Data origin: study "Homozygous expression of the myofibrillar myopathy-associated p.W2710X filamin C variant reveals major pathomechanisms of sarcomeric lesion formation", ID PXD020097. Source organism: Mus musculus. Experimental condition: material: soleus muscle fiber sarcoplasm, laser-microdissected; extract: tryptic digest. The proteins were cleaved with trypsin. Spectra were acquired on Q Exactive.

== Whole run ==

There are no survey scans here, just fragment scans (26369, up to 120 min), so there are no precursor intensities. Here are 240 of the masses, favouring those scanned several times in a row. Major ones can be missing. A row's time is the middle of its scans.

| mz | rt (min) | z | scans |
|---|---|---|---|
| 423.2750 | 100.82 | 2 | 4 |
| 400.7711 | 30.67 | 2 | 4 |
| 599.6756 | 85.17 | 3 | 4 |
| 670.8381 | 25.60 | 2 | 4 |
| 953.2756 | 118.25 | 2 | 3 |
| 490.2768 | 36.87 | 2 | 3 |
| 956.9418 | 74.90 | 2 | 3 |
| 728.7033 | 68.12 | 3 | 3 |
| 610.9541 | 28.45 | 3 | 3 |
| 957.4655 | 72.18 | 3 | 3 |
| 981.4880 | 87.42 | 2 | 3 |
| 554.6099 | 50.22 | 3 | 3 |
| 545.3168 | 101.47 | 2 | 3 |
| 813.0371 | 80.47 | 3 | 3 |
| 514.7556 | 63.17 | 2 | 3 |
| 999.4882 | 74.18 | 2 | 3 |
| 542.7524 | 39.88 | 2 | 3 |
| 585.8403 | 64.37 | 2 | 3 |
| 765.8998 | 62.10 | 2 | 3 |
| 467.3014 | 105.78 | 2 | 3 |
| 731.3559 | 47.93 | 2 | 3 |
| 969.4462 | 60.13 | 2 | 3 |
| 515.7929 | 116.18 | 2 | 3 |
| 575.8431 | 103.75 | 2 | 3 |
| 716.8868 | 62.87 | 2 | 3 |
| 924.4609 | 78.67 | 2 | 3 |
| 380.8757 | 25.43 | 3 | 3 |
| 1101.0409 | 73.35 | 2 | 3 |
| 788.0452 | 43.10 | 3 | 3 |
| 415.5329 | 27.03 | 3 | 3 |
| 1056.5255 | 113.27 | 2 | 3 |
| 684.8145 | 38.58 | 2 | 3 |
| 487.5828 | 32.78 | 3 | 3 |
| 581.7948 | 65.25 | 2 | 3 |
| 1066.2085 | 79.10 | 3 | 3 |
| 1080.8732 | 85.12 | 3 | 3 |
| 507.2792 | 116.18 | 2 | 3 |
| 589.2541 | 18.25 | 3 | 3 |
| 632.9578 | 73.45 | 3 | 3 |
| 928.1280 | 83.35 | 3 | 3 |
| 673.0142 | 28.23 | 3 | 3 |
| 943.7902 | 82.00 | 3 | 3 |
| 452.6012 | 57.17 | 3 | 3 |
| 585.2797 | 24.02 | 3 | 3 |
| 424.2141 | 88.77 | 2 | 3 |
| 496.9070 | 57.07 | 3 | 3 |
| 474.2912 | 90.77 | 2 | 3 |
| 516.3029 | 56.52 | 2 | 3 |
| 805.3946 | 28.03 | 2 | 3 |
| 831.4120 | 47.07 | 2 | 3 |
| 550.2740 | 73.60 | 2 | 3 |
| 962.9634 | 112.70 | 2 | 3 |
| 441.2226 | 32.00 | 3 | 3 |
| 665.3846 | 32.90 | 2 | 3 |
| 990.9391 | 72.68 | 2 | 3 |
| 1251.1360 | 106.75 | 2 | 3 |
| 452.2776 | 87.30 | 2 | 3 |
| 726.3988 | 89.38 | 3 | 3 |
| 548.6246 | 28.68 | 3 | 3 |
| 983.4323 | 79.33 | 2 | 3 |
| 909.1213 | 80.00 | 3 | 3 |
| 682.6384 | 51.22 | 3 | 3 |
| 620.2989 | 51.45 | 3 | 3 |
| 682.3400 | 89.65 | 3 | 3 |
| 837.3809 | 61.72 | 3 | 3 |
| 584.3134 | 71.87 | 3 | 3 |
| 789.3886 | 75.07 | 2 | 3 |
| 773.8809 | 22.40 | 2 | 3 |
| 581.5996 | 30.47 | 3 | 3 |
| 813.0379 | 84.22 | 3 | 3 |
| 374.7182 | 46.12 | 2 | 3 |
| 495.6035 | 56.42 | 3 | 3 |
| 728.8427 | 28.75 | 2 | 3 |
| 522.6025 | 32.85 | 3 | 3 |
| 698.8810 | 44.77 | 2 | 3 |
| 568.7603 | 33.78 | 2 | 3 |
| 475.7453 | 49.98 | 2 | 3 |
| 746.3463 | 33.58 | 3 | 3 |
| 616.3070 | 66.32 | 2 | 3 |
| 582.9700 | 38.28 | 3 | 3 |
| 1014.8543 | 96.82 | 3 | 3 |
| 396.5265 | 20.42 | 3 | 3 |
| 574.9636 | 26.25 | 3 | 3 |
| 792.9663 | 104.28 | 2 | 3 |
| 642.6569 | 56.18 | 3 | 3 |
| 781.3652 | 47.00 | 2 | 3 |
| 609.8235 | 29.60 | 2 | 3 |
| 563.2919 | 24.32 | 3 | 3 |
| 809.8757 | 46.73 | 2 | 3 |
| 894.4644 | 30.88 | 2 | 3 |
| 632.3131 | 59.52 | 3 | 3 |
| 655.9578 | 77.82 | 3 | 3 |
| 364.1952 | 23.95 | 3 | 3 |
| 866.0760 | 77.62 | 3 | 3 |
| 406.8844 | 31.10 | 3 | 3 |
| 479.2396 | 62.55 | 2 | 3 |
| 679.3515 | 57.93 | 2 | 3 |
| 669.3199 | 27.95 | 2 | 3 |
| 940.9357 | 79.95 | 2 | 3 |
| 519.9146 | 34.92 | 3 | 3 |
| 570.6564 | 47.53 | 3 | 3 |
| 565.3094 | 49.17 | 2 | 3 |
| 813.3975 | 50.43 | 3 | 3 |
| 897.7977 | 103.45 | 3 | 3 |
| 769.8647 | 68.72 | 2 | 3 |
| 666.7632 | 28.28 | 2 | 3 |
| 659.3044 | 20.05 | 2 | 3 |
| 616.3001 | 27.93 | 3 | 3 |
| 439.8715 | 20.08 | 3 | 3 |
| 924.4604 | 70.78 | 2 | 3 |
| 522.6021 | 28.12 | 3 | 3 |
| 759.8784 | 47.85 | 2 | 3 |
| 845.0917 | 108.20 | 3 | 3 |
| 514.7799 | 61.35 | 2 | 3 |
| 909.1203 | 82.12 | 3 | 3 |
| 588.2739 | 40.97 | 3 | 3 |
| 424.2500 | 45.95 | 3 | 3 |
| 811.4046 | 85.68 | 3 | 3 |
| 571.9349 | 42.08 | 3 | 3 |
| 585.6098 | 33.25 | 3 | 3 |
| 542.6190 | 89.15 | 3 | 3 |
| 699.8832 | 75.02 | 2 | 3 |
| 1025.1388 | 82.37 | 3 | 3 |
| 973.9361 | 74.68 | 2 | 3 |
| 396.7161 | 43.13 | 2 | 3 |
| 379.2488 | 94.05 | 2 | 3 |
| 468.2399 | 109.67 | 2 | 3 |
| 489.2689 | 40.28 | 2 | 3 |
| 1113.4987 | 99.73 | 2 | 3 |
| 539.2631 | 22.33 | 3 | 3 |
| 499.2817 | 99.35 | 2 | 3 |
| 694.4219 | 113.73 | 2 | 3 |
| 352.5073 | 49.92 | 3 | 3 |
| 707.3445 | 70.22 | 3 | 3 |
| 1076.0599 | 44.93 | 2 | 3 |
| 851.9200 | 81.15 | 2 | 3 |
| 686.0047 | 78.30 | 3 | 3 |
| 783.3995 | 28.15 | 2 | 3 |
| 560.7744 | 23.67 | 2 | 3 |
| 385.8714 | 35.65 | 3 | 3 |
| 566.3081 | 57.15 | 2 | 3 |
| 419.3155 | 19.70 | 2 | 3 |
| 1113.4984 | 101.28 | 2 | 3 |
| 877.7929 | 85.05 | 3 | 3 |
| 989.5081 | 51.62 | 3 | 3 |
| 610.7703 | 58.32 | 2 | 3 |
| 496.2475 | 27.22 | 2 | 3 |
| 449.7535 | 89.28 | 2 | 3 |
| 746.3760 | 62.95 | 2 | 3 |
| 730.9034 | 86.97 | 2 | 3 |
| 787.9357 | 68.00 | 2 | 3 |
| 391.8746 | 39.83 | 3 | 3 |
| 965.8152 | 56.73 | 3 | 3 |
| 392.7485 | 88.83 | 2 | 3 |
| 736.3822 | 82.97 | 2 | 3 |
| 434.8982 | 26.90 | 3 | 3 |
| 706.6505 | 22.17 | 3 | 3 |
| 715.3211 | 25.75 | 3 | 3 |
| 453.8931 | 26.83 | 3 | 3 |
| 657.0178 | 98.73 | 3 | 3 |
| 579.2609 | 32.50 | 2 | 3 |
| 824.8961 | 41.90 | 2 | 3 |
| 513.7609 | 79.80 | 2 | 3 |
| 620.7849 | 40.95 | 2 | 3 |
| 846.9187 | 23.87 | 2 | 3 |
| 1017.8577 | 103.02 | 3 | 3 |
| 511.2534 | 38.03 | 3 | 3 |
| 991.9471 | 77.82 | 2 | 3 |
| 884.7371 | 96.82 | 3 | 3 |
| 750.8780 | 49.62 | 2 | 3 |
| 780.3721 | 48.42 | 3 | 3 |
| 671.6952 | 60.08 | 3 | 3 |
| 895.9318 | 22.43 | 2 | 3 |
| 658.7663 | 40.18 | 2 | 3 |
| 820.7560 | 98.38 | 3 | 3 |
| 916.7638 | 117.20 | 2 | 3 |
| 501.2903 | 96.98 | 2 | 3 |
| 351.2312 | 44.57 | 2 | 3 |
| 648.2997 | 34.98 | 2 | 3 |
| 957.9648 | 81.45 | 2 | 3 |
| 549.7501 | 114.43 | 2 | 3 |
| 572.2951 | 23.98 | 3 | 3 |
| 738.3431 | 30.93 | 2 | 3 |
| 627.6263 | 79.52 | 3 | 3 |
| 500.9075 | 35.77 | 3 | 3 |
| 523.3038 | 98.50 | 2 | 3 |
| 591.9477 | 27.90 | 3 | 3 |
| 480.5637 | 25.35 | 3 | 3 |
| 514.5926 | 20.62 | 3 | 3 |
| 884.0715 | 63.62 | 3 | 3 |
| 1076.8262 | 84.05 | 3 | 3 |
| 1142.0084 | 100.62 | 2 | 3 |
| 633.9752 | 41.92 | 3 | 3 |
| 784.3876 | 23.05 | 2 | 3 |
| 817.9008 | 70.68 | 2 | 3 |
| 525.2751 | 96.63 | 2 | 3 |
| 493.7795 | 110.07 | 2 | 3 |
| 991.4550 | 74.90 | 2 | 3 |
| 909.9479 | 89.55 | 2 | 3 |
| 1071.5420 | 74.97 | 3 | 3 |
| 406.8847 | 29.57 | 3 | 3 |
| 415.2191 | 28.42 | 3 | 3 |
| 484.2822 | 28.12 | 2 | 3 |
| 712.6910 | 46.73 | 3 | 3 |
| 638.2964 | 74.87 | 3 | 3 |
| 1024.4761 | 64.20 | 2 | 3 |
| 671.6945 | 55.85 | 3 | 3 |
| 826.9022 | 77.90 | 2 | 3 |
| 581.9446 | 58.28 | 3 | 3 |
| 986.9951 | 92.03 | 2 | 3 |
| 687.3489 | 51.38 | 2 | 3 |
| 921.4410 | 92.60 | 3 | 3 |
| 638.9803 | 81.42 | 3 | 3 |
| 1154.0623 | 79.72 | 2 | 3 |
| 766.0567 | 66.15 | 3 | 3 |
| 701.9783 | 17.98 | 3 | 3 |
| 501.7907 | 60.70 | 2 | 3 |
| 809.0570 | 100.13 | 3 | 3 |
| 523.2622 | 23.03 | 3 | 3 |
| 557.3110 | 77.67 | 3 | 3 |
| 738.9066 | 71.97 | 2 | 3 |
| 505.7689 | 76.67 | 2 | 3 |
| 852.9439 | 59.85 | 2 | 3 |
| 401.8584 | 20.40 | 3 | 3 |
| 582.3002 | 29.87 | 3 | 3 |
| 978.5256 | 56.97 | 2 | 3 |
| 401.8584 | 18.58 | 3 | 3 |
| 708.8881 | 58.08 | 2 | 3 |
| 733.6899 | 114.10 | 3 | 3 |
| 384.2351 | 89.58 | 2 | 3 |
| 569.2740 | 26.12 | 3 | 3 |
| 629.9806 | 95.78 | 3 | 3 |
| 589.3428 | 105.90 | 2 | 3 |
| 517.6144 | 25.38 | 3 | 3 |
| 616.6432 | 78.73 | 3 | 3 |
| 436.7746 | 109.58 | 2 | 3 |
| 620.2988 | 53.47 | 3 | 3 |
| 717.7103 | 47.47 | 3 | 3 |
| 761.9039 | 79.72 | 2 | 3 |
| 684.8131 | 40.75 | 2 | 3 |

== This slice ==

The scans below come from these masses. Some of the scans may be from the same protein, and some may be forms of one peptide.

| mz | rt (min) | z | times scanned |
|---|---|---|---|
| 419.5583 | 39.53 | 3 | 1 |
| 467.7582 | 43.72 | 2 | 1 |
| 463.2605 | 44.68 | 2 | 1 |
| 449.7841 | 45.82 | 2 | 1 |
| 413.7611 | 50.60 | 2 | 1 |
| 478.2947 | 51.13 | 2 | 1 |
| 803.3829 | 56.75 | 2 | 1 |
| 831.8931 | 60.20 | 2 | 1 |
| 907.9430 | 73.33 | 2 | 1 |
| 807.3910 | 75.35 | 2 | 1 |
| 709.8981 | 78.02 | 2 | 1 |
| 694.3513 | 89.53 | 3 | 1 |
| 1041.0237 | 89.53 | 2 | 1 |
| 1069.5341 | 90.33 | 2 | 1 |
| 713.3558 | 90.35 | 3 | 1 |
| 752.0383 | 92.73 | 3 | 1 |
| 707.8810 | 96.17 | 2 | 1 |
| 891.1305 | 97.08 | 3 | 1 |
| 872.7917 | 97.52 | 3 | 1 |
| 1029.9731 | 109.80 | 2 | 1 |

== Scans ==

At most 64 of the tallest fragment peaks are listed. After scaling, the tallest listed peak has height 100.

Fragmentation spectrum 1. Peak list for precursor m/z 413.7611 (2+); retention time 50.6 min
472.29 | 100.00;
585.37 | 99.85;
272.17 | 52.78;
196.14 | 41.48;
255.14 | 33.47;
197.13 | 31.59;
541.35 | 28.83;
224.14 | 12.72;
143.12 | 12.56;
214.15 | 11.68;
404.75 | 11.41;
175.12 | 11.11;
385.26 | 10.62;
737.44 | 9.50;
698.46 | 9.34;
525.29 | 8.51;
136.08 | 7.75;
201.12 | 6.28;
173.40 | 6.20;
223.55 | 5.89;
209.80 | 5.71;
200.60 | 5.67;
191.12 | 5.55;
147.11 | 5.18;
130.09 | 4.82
Peptide call: QLLSIPR
Match probability: 99%
Source protein: Striated muscle-specific serine/threonine-protein kinase (Speg, Q62407) (or a close relative)
Labelled peaks: {"175.12": "y1", "201.12": "internal-LS", "214.15": "a2", "224.14": "b2-H2O", "255.14": "y2-NH3", "272.17": "y2", "385.26": "y3", "404.75": "precursor-H2O 2+", "472.29": "y4", "585.37": "y5", "698.46": "y6"}

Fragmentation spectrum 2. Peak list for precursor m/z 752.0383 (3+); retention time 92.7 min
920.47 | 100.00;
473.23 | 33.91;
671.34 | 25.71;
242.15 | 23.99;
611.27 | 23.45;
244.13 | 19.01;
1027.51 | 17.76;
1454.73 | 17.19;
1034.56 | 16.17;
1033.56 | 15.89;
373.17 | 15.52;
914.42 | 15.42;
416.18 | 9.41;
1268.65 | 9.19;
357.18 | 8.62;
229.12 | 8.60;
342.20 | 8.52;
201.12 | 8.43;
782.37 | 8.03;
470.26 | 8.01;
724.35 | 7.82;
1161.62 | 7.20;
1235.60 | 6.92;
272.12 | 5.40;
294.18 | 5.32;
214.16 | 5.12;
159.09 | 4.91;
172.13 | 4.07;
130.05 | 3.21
Peptide call: [Formyl]-SGVTGEQIWLQINEPTPNDK
Match probability: 35%
Source protein: Myomesin-1 (Myom1, Q62234), if the peptide is right
Labelled peaks: {"159.09": "imm W", "244.13": "a3", "272.12": "b3", "357.18": "internal-INE", "373.17": "b4", "416.18": "internal-TGEQ", "473.23": "y4", "671.34": "y6", "782.37": "b8-H2O", "914.42": "y8", "1027.51": "y9", "1268.65": "y11", "1454.73": "b13"}

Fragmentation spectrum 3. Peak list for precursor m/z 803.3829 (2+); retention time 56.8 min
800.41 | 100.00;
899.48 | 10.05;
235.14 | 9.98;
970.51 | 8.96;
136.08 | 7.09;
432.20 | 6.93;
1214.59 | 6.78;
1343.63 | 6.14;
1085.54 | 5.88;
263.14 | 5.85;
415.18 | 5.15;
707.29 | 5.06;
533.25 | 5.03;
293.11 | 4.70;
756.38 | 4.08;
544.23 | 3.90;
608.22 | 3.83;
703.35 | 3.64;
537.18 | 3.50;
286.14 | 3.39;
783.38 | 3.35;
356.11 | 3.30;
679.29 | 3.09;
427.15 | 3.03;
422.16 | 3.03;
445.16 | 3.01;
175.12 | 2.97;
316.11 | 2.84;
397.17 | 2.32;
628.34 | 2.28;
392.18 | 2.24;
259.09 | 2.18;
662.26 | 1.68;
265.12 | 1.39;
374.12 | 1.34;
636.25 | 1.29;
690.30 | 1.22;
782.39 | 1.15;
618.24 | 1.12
Peptide call: VYEEDAVPGLTPC[Carbamidomethyl]R
Match probability: 99%
Source protein: Cytochrome b-c1 complex subunit 1, mitochondrial (Uqcrc1, Q9CZ13)
Labelled peaks: {"136.08": "imm Y", "175.12": "y1", "235.14": "a2", "259.09": "internal-EE", "263.14": "b2", "265.12": "internal-YE-CO", "286.14": "internal-DAV", "293.11": "internal-YE", "316.11": "internal-EDA", "356.11": "internal-EED-H2O", "374.12": "internal-EED", "392.18": "b3", "415.18": "y3-NH3", "422.16": "internal-YEE", "432.20": "y3", "445.16": "internal-EEDA", "533.25": "y4", "537.18": "internal-YEED", "618.24": "b5-H2O", "636.25": "b5", "679.29": "a6", "703.35": "y6", "707.29": "b6", "782.39": "y7-H2O", "783.38": "y7-NH3", "800.41": "y7", "899.48": "y8", "970.51": "y9", "1085.54": "y10", "1214.59": "y11", "1343.63": "y12"}

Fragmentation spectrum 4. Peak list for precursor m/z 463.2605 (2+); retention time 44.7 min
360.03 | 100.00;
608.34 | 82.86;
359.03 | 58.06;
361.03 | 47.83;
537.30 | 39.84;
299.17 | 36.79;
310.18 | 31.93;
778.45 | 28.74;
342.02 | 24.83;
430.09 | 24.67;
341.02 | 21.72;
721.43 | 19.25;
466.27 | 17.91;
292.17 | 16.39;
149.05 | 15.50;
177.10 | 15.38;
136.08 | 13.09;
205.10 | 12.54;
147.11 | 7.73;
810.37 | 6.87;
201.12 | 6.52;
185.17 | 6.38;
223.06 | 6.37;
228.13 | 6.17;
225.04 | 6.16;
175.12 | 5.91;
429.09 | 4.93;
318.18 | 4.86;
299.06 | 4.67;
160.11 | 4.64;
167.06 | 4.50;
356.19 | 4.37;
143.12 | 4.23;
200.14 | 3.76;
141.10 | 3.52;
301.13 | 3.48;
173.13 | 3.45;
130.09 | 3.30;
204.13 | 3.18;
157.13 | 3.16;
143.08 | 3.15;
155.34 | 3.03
Peptide call: FGIAAK[Formyl]YK
Match probability: 90%
Source protein: Non-selective voltage-gated ion channel VDAC3 (Vdac3, Q60931)
Labelled peaks: {"130.09": "y1-NH3", "136.08": "imm Y", "147.11": "y1", "177.10": "a2", "205.10": "b2", "292.17": "y2-H2O", "299.17": "internal-AAK[Formyl]", "310.18": "y2", "318.18": "b3", "466.27": "y3", "537.30": "y4", "608.34": "y5", "721.43": "y6", "778.45": "y7"}

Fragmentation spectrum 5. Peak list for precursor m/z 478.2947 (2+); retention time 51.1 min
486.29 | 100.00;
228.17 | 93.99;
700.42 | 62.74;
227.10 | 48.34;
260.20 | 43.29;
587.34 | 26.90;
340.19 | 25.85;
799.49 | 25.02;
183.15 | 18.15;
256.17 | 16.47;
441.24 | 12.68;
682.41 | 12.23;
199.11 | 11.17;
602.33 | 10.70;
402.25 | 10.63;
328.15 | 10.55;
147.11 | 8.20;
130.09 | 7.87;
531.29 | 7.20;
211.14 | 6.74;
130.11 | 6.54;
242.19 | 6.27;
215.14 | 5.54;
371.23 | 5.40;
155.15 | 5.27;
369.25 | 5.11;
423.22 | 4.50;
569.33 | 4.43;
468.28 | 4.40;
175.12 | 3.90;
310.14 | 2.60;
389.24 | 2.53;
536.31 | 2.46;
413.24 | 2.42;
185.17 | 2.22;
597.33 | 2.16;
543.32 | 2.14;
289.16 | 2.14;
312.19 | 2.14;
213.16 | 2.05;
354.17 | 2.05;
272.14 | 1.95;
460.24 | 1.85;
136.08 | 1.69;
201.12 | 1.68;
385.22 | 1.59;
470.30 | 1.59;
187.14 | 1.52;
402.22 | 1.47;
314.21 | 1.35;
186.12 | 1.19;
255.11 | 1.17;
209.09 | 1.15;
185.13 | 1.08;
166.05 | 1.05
Peptide call: [Carbamidomethyl]-VVITPEIK
Match probability: 90%
Source protein: Myomesin-1 (Myom1, Q62234)
Labelled peaks: {"130.09": "y1-NH3", "147.11": "y1", "185.17": "internal-VI-CO", "187.14": "internal-IT-CO", "199.11": "internal-TP", "209.09": "internal-PE-H2O", "213.16": "internal-VI", "215.14": "internal-IT", "227.10": "internal-PE", "228.17": "a2", "242.19": "y2-H2O", "256.17": "b2", "260.20": "y2", "310.14": "internal-TPE-H2O", "312.19": "internal-ITP", "314.21": "internal-VIT", "328.15": "internal-TPE", "340.19": "internal-PEI", "369.25": "b3", "371.23": "y3-H2O", "389.24": "y3", "441.24": "internal-ITPE", "468.28": "y4-H2O", "470.30": "b4", "486.29": "y4", "569.33": "y5-H2O", "587.34": "y5", "682.41": "y6-H2O", "700.42": "y6", "799.49": "y7"}

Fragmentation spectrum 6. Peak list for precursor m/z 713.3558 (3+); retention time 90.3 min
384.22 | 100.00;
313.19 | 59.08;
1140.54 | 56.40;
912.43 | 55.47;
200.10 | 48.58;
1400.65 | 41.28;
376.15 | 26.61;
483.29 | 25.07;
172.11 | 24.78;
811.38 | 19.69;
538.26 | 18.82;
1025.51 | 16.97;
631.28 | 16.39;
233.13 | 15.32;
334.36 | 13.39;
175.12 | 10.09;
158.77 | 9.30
Peptide call: [Carbamidomethyl]-AAIAVPSAPYDITC[Carbamidomethyl]LESFR
Match probability: 75%
Source protein: a variant or close relative of Myomesin-1 (Myom1, Q62234), if the peptide is right
Labelled peaks: {"172.11": "a2", "175.12": "y1", "200.10": "b2", "313.19": "b3", "376.15": "internal-PYD", "384.22": "b4", "483.29": "b5", "538.26": "y4", "631.28": "internal-PSAPYD", "811.38": "y6", "912.43": "y7", "1025.51": "y8", "1140.54": "y9", "1400.65": "y11"}

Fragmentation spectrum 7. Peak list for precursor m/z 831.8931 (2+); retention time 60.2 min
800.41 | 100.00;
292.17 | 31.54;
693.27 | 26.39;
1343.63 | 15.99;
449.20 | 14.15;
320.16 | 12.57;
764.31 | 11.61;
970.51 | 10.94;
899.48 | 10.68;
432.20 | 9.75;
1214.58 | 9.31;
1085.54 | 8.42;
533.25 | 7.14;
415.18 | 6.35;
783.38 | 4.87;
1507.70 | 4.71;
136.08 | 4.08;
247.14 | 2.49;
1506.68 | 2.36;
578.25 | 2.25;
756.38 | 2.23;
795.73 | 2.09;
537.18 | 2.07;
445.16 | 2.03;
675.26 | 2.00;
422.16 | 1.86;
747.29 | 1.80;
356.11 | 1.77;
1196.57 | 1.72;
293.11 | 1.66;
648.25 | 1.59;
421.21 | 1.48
Relative to scan 3, this peptide measures about 57.02 Da heavier. Shared peaks include that scan's y3, y4, y7, y8, y9, y10, y11 and y12. Moved by the same mass: scan 3's b2 to 320.16, b3 to 449.20, b5 to 693.27, b6 to 764.31.
Peptide call: [Carbamidomethyl]-VYEEDAVPGLTPC[Carbamidomethyl]R
Match probability: 85%
Source protein: Cytochrome b-c1 complex subunit 1, mitochondrial (Uqcrc1, Q9CZ13)
Labelled peaks: {"136.08": "imm Y", "292.17": "a2", "293.11": "internal-YE", "320.16": "b2", "415.18": "y3-NH3", "421.21": "a3", "422.16": "internal-YEE", "432.20": "y3", "445.16": "internal-EEDA", "449.20": "b3", "533.25": "y4", "537.18": "internal-YEED", "578.25": "b4", "675.26": "b5-H2O", "693.27": "b5", "764.31": "b6", "783.38": "y7-NH3", "800.41": "y7", "899.48": "y8", "970.51": "y9", "1085.54": "y10", "1196.57": "y11-H2O", "1214.58": "y11", "1343.63": "y12", "1506.68": "y13"}

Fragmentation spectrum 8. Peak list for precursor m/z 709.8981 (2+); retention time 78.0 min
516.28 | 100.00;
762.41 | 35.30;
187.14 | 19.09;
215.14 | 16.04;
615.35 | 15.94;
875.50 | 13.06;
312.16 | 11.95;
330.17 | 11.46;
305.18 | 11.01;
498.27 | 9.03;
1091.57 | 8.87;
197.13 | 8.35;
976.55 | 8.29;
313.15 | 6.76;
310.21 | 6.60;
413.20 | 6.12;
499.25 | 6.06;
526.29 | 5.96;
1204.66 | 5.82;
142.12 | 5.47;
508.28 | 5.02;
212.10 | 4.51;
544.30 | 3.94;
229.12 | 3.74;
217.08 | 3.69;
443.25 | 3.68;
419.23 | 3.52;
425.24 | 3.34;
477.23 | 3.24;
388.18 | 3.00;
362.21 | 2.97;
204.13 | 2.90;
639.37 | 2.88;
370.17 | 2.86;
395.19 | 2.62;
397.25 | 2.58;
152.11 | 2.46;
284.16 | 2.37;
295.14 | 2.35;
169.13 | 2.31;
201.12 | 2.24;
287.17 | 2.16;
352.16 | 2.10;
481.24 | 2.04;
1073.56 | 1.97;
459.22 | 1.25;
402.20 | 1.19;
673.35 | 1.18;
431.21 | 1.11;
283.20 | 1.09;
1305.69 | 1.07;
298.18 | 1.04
Peptide call: LTLDTIFVPNTGK
Match probability: 99%
Source protein: Non-selective voltage-gated ion channel VDAC3 (Vdac3, Q60931)
Labelled peaks: {"187.14": "a2", "197.13": "b2-H2O", "201.12": "internal-LD-CO", "204.13": "y2", "212.10": "internal-PN", "215.14": "b2", "217.08": "internal-DT", "229.12": "internal-LD", "287.17": "y3-H2O", "295.14": "internal-PNT-H2O", "305.18": "y3", "310.21": "b3-H2O", "312.16": "internal-TLD-H2O", "313.15": "internal-PNT", "330.17": "internal-TLD", "362.21": "internal-TIF", "370.17": "internal-PNTG", "402.20": "y4-NH3", "419.23": "y4", "425.24": "b4-H2O", "431.21": "internal-TLDT", "443.25": "b4", "477.23": "internal-DTIF", "498.27": "y5-H2O", "499.25": "y5-NH3", "516.28": "y5", "526.29": "b5-H2O", "544.30": "b5", "615.35": "y6", "639.37": "b6-H2O", "762.41": "y7", "875.50": "y8", "976.55": "y9", "1073.56": "y10-H2O", "1091.57": "y10", "1204.66": "y11"}

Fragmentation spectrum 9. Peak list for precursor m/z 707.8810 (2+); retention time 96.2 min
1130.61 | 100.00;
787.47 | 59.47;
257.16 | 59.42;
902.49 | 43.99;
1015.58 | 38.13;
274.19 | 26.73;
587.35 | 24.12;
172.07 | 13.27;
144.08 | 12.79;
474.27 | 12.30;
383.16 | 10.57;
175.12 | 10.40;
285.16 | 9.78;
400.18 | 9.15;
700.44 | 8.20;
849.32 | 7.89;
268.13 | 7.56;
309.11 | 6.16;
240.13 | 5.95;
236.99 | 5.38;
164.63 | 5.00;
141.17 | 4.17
Peptide call: [Carbamyl]-QLDLDSILAEVR
Match probability: 70%
Source protein: Keratin, type II cytoskeletal 72 (Krt72, Q6IME9) (or a close relative), a common contaminant, if the peptide is right
Labelled peaks: {"144.08": "a1", "172.07": "b1", "175.12": "y1", "257.16": "a2", "268.13": "b2-NH3", "274.19": "y2", "285.16": "b2", "383.16": "b3-NH3", "400.18": "b3", "474.27": "y4", "587.35": "y5", "700.44": "y6", "787.47": "y7", "902.49": "y8", "1015.58": "y9", "1130.61": "y10"}

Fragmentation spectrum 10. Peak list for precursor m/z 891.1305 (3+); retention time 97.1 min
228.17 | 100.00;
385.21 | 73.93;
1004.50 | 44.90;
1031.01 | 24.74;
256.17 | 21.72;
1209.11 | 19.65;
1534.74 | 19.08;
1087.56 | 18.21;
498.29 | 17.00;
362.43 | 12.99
Peptide call: [Carbamidomethyl]-VVELLADIVQNSSLEDSQIEKER
Match probability: 40%
Source protein: Cytochrome b-c1 complex subunit 1, mitochondrial (Uqcrc1, Q9CZ13), if the peptide is right
Labelled peaks: {"228.17": "a2", "256.17": "b2", "385.21": "b3", "498.29": "b4", "1004.50": "y8", "1031.01": "y18 2+", "1087.56": "y19 2+", "1534.74": "y13"}

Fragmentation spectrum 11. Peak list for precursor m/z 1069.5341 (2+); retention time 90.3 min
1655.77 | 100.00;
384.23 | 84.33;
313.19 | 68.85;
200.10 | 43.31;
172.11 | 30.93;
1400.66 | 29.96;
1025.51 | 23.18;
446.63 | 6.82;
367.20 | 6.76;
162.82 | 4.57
Peptide call: [Carbamidomethyl]-AAIAVPSAPYDITC[Carbamidomethyl]LESFR
Match probability: 40%
Source protein: a variant or close relative of Myomesin-1 (Myom1, Q62234), if the peptide is right
Labelled peaks: {"172.11": "a2", "200.10": "b2", "313.19": "b3", "384.23": "b4", "1025.51": "y8", "1400.66": "y11", "1655.77": "y14"}

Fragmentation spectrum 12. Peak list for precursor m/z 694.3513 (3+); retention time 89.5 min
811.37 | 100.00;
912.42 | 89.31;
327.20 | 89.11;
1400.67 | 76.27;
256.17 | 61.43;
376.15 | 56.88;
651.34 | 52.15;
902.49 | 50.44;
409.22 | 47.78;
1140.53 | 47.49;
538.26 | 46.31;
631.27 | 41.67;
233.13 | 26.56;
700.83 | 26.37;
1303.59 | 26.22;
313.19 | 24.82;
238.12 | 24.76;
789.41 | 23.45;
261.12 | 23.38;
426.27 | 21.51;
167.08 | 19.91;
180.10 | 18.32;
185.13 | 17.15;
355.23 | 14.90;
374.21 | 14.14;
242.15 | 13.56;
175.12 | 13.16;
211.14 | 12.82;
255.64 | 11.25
Peptide call: AAIAVPSAPYDITC[Carbamidomethyl]LESFR
Match probability: 99%
Source protein: a variant or close relative of Myomesin-1 (Myom1, Q62234)
Labelled peaks: {"175.12": "y1", "185.13": "internal-AI", "233.13": "internal-PY-CO", "256.17": "b3", "261.12": "internal-PY", "327.20": "b4", "355.23": "internal-AIAV", "376.15": "internal-PYD", "409.22": "y3", "426.27": "b5", "538.26": "y4", "631.27": "internal-PSAPYD", "651.34": "y5", "700.83": "y11 2+", "811.37": "y6", "912.42": "y7", "1140.53": "y9", "1303.59": "y10"}

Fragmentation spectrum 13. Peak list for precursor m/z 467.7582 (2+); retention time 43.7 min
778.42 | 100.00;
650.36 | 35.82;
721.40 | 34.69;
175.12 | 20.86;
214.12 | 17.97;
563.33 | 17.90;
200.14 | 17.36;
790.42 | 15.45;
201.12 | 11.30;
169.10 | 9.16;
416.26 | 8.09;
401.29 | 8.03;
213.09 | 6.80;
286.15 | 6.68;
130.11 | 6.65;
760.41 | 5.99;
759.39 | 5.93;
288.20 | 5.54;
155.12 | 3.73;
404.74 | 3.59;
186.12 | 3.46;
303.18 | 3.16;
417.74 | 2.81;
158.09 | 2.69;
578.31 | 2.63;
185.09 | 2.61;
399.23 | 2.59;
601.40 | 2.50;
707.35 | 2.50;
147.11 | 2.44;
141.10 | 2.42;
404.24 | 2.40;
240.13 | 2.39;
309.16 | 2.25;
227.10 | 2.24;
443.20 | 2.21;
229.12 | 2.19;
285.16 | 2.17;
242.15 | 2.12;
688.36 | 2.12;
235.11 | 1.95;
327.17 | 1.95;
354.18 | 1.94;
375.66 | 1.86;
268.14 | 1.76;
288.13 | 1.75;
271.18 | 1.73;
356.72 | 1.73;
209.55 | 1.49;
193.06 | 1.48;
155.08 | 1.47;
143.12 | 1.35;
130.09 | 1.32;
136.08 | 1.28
Peptide call: [Carbamidomethyl]-VGASFLQR
Match probability: 85%
Source protein: Aspartate aminotransferase, mitochondrial (Got2, P05202)
Labelled peaks: {"158.09": "y1-NH3", "175.12": "y1", "186.12": "a2", "214.12": "b2", "235.11": "internal-SF", "242.15": "internal-LQ", "285.16": "b3", "286.15": "y2-NH3", "303.18": "y2", "354.18": "b4-H2O", "399.23": "y3-NH3", "416.26": "y3", "563.33": "y4", "650.36": "y5", "721.40": "y6", "778.42": "y7"}

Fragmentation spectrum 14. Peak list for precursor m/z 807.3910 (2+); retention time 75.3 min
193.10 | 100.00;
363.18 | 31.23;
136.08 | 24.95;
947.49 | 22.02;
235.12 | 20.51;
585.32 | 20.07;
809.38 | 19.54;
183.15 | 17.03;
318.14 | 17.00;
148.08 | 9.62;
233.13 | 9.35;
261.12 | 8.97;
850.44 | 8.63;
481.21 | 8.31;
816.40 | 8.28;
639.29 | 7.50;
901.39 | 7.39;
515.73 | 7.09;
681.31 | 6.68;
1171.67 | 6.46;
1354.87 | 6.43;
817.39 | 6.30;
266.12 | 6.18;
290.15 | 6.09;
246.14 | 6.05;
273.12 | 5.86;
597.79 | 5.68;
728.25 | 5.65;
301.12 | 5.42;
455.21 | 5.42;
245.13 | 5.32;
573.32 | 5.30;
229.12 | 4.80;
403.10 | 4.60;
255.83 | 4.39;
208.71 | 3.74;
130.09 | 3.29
Peptide call: [Carbamidomethyl]-YPYWPHQPIENL
Match probability: 70%
Source protein: ATP synthase peripheral stalk subunit d, mitochondrial (Atp5pd, Q9DCX2), if the peptide is right
Labelled peaks: {"136.08": "imm Y", "193.10": "a1", "229.12": "y2-NH3", "233.13": "internal-PY-CO", "235.12": "internal-PH", "246.14": "y2", "261.12": "internal-PY", "266.12": "internal-HQ", "290.15": "a2", "318.14": "b2", "363.18": "internal-PHQ", "481.21": "b3", "573.32": "internal-PHQPI", "585.32": "y5", "681.31": "internal-PYWPH", "809.38": "internal-PYWPHQ", "850.44": "y7", "901.39": "b6", "947.49": "y8"}

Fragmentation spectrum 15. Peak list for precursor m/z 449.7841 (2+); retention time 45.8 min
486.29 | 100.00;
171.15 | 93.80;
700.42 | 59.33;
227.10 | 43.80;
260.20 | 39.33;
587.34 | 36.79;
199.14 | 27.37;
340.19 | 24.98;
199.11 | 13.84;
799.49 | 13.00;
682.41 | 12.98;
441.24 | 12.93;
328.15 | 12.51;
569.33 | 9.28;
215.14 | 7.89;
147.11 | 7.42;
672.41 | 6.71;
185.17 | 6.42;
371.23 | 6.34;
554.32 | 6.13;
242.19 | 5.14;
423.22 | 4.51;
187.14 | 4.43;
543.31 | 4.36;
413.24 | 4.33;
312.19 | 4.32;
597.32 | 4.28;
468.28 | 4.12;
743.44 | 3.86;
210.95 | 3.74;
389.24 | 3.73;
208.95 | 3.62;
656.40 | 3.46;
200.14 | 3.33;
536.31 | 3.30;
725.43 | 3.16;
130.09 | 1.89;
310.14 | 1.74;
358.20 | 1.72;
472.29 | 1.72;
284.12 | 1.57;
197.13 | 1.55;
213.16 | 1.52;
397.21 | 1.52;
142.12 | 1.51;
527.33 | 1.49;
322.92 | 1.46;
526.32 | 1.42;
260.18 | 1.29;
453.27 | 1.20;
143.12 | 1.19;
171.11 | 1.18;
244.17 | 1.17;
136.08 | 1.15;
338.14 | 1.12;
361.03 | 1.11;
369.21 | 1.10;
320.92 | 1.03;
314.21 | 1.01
Relative to scan 5, the neutral mass is about 57.02 Da lighter. The peaks in common include that scan's y1, y2, y3, y4, y5, y6 and y7. Shifted by that mass: scan 5's b2 to 199.14.
Peptide call: VVITPEIK
Match probability: 99%
Source protein: Myomesin-1 (Myom1, Q62234)
Labelled peaks: {"130.09": "y1-NH3", "147.11": "y1", "171.11": "internal-TP-CO", "171.15": "a2", "185.17": "internal-VI-CO", "187.14": "internal-IT-CO", "197.13": "internal-IT-H2O", "199.11": "internal-TP", "199.14": "b2", "213.16": "internal-VI", "215.14": "internal-IT", "227.10": "internal-PE", "242.19": "y2-H2O", "260.20": "y2", "310.14": "internal-TPE-H2O", "312.19": "internal-ITP", "314.21": "internal-VIT", "328.15": "internal-TPE", "340.19": "internal-PEI", "371.23": "y3-H2O", "389.24": "y3", "441.24": "internal-ITPE", "468.28": "y4-H2O", "486.29": "y4", "569.33": "y5-H2O", "587.34": "y5", "682.41": "y6-H2O", "700.42": "y6", "799.49": "y7"}

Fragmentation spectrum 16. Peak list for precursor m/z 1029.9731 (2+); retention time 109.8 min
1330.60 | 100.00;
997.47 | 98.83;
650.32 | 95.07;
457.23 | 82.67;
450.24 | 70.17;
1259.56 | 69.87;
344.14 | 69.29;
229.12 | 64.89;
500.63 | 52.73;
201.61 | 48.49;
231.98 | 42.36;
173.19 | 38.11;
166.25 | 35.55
Peptide call: [Formyl]-TVDLSGQAFDEAFAEFQR
Match probability: 35%
Source protein: Myomesin-1 (Myom1, Q62234), if the peptide is right
Labelled peaks: {"229.12": "b2", "344.14": "b3", "450.24": "y3", "457.23": "b4", "650.32": "y5", "997.47": "y8", "1259.56": "y10", "1330.60": "y11"}

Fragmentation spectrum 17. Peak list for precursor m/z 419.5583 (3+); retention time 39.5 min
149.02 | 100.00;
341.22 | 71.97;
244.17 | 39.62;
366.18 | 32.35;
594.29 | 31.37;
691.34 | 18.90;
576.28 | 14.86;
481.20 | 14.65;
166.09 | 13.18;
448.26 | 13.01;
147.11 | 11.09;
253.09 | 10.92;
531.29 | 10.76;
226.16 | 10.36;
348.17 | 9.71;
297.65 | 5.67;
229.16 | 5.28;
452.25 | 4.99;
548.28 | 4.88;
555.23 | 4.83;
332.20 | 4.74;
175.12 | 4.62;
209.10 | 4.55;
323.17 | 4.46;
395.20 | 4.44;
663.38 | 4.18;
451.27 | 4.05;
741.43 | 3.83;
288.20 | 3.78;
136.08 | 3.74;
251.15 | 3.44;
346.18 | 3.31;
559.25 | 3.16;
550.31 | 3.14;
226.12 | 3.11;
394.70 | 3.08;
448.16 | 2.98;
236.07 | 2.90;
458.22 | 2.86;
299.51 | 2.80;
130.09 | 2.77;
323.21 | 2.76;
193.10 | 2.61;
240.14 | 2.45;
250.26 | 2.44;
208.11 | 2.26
Peptide call: LDHLDPPQPPK
Match probability: 99%
Source protein: Protein-cysteine N-palmitoyltransferase HHAT-like protein (Hhatl, Q9D1G3)
Labelled peaks: {"130.09": "y1-NH3", "147.11": "y1", "226.12": "internal-PQ", "226.16": "y2-H2O", "240.14": "b4 2+", "244.17": "y2", "251.15": "internal-HL", "253.09": "internal-DH", "297.65": "b5 2+", "323.17": "internal-PPQ", "323.21": "y3-H2O", "332.20": "y6 2+", "341.22": "y3", "346.18": "b6 2+", "348.17": "b3-H2O", "366.18": "b3", "394.70": "b7 2+", "451.27": "y4-H2O", "452.25": "y4-NH3", "481.20": "internal-DHLD", "576.28": "b5-H2O", "594.29": "b5", "663.38": "y6", "691.34": "b6"}

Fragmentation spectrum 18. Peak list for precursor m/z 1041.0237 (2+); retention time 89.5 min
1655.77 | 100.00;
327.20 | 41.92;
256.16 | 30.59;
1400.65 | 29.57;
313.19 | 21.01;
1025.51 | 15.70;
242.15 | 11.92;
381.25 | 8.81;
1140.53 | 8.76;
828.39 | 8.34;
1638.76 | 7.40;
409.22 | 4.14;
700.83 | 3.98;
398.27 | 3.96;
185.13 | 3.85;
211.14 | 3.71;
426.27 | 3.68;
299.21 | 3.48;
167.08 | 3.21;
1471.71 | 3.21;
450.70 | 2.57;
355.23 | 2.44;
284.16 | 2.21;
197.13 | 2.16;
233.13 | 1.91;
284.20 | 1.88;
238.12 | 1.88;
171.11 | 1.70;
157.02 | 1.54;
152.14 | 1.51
The same neutral mass as scan 12, in a different charge state and at about the same time. Recurring here: that scan's b3, b4, b5, y3, y9 and y11 2+.
Peptide call: AAIAVPSAPYDITC[Carbamidomethyl]LESFR
Match probability: 90%
Source protein: a variant or close relative of Myomesin-1 (Myom1, Q62234)
Labelled peaks: {"171.11": "internal-AV", "185.13": "internal-AI", "197.13": "internal-VP", "256.16": "b3", "284.16": "internal-VPS", "284.20": "internal-IAV", "299.21": "a4", "327.20": "b4", "355.23": "internal-AIAV", "381.25": "internal-IAVP", "398.27": "a5", "409.22": "y3", "426.27": "b5", "700.83": "y11 2+", "828.39": "y14 2+", "1025.51": "y8", "1140.53": "y9", "1400.65": "y11", "1655.77": "y14"}

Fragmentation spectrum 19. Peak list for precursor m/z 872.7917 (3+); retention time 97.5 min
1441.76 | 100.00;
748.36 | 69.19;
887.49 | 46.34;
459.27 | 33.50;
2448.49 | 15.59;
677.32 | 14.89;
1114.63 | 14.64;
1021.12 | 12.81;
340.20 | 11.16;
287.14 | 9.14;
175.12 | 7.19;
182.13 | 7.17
Peptide call: GTATFAQALQSVPETQVSILDNGLR
Match probability: 90%
Source protein: Cytochrome b-c1 complex subunit 1, mitochondrial (Uqcrc1, Q9CZ13)
Labelled peaks: {"175.12": "y1", "459.27": "y4", "677.32": "b7", "748.36": "b8", "887.49": "y8", "1114.63": "y10", "1441.76": "y13"}

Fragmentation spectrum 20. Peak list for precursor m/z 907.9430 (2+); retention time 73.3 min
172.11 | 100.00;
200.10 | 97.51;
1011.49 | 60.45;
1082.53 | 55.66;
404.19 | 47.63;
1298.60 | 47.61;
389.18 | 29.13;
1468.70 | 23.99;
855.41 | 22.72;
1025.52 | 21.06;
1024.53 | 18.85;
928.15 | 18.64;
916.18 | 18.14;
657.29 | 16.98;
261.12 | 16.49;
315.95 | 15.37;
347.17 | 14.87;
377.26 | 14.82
Peptide call: [Carbamidomethyl]-AAFGLSEAGFNTAC[Carbamidomethyl]LTK
Match probability: 40%
Source protein: Succinate dehydrogenase [ubiquinone] flavoprotein subunit, mitochondrial (Sdha, Q8K2B3), if the peptide is right
Labelled peaks: {"172.11": "a2", "200.10": "b2", "347.17": "b3", "404.19": "b4", "1011.49": "y9", "1082.53": "y10", "1298.60": "y12", "1468.70": "y14"}

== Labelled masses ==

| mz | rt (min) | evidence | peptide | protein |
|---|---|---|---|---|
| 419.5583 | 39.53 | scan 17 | LDHLDPPQPPK | Hhatl |
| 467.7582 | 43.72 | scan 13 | [Carbamidomethyl]-VGASFLQR | Got2 |
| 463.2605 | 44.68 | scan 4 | FGIAAK[Formyl]YK | Vdac3 |
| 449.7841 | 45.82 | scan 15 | VVITPEIK | Myom1 |
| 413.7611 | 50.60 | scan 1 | QLLSIPR | Speg (or a close relative) |
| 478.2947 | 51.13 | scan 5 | [Carbamidomethyl]-VVITPEIK | Myom1 |
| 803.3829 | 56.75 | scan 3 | VYEEDAVPGLTPC[Carbamidomethyl]R | Uqcrc1 |
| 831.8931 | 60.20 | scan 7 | [Carbamidomethyl]-VYEEDAVPGLTPC[Carbamidomethyl]R | Uqcrc1 |
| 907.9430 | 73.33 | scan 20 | [Carbamidomethyl]-AAFGLSEAGFNTAC[Carbamidomethyl]LTK (only a guess) | Sdha, if the peptide is right |
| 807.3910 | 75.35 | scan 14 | [Carbamidomethyl]-YPYWPHQPIENL (uncertain) | Atp5pd, if the peptide is right |
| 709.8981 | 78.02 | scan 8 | LTLDTIFVPNTGK | Vdac3 |
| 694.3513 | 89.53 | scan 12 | AAIAVPSAPYDITC[Carbamidomethyl]LESFR | a variant or close relative of Myom1 |
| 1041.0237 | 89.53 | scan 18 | AAIAVPSAPYDITC[Carbamidomethyl]LESFR | a variant or close relative of Myom1 |
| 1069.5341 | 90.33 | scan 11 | [Carbamidomethyl]-AAIAVPSAPYDITC[Carbamidomethyl]LESFR (only a guess) | a variant or close relative of Myom1, if the peptide is right |
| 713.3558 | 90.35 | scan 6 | [Carbamidomethyl]-AAIAVPSAPYDITC[Carbamidomethyl]LESFR (uncertain) | a variant or close relative of Myom1, if the peptide is right |
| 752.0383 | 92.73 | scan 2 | [Formyl]-SGVTGEQIWLQINEPTPNDK (only a guess) | Myom1, if the peptide is right |
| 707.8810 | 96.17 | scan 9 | [Carbamyl]-QLDLDSILAEVR (uncertain) | Krt72 (or a close relative), a contaminant, if the peptide is right |
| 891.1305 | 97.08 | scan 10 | [Carbamidomethyl]-VVELLADIVQNSSLEDSQIEKER (only a guess) | Uqcrc1, if the peptide is right |
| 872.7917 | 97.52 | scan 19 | GTATFAQALQSVPETQVSILDNGLR | Uqcrc1 |
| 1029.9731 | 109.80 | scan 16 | [Formyl]-TVDLSGQAFDEAFAEFQR (only a guess) | Myom1, if the peptide is right |

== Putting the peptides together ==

- Scans 3, 7 and 19: 2 peptides of Cytochrome b-c1 complex subunit 1, mitochondrial (Uqcrc1, Q9CZ13). These scans cover residues 34-58 and 256-269 of its 480 residues. Scan 10 may belong here too.
- Scans 4 and 8: 2 peptides of Non-selective voltage-gated ion channel VDAC3 (Vdac3, Q60931). These scans cover residues 97-109 and 219-226 of its 283 residues.
- Scans 5, 12, 15 and 18: 2 peptides of Myomesin-1 (Myom1, Q62234) or of its close relatives. Scans 2, 6, 11 and 16 may belong here too.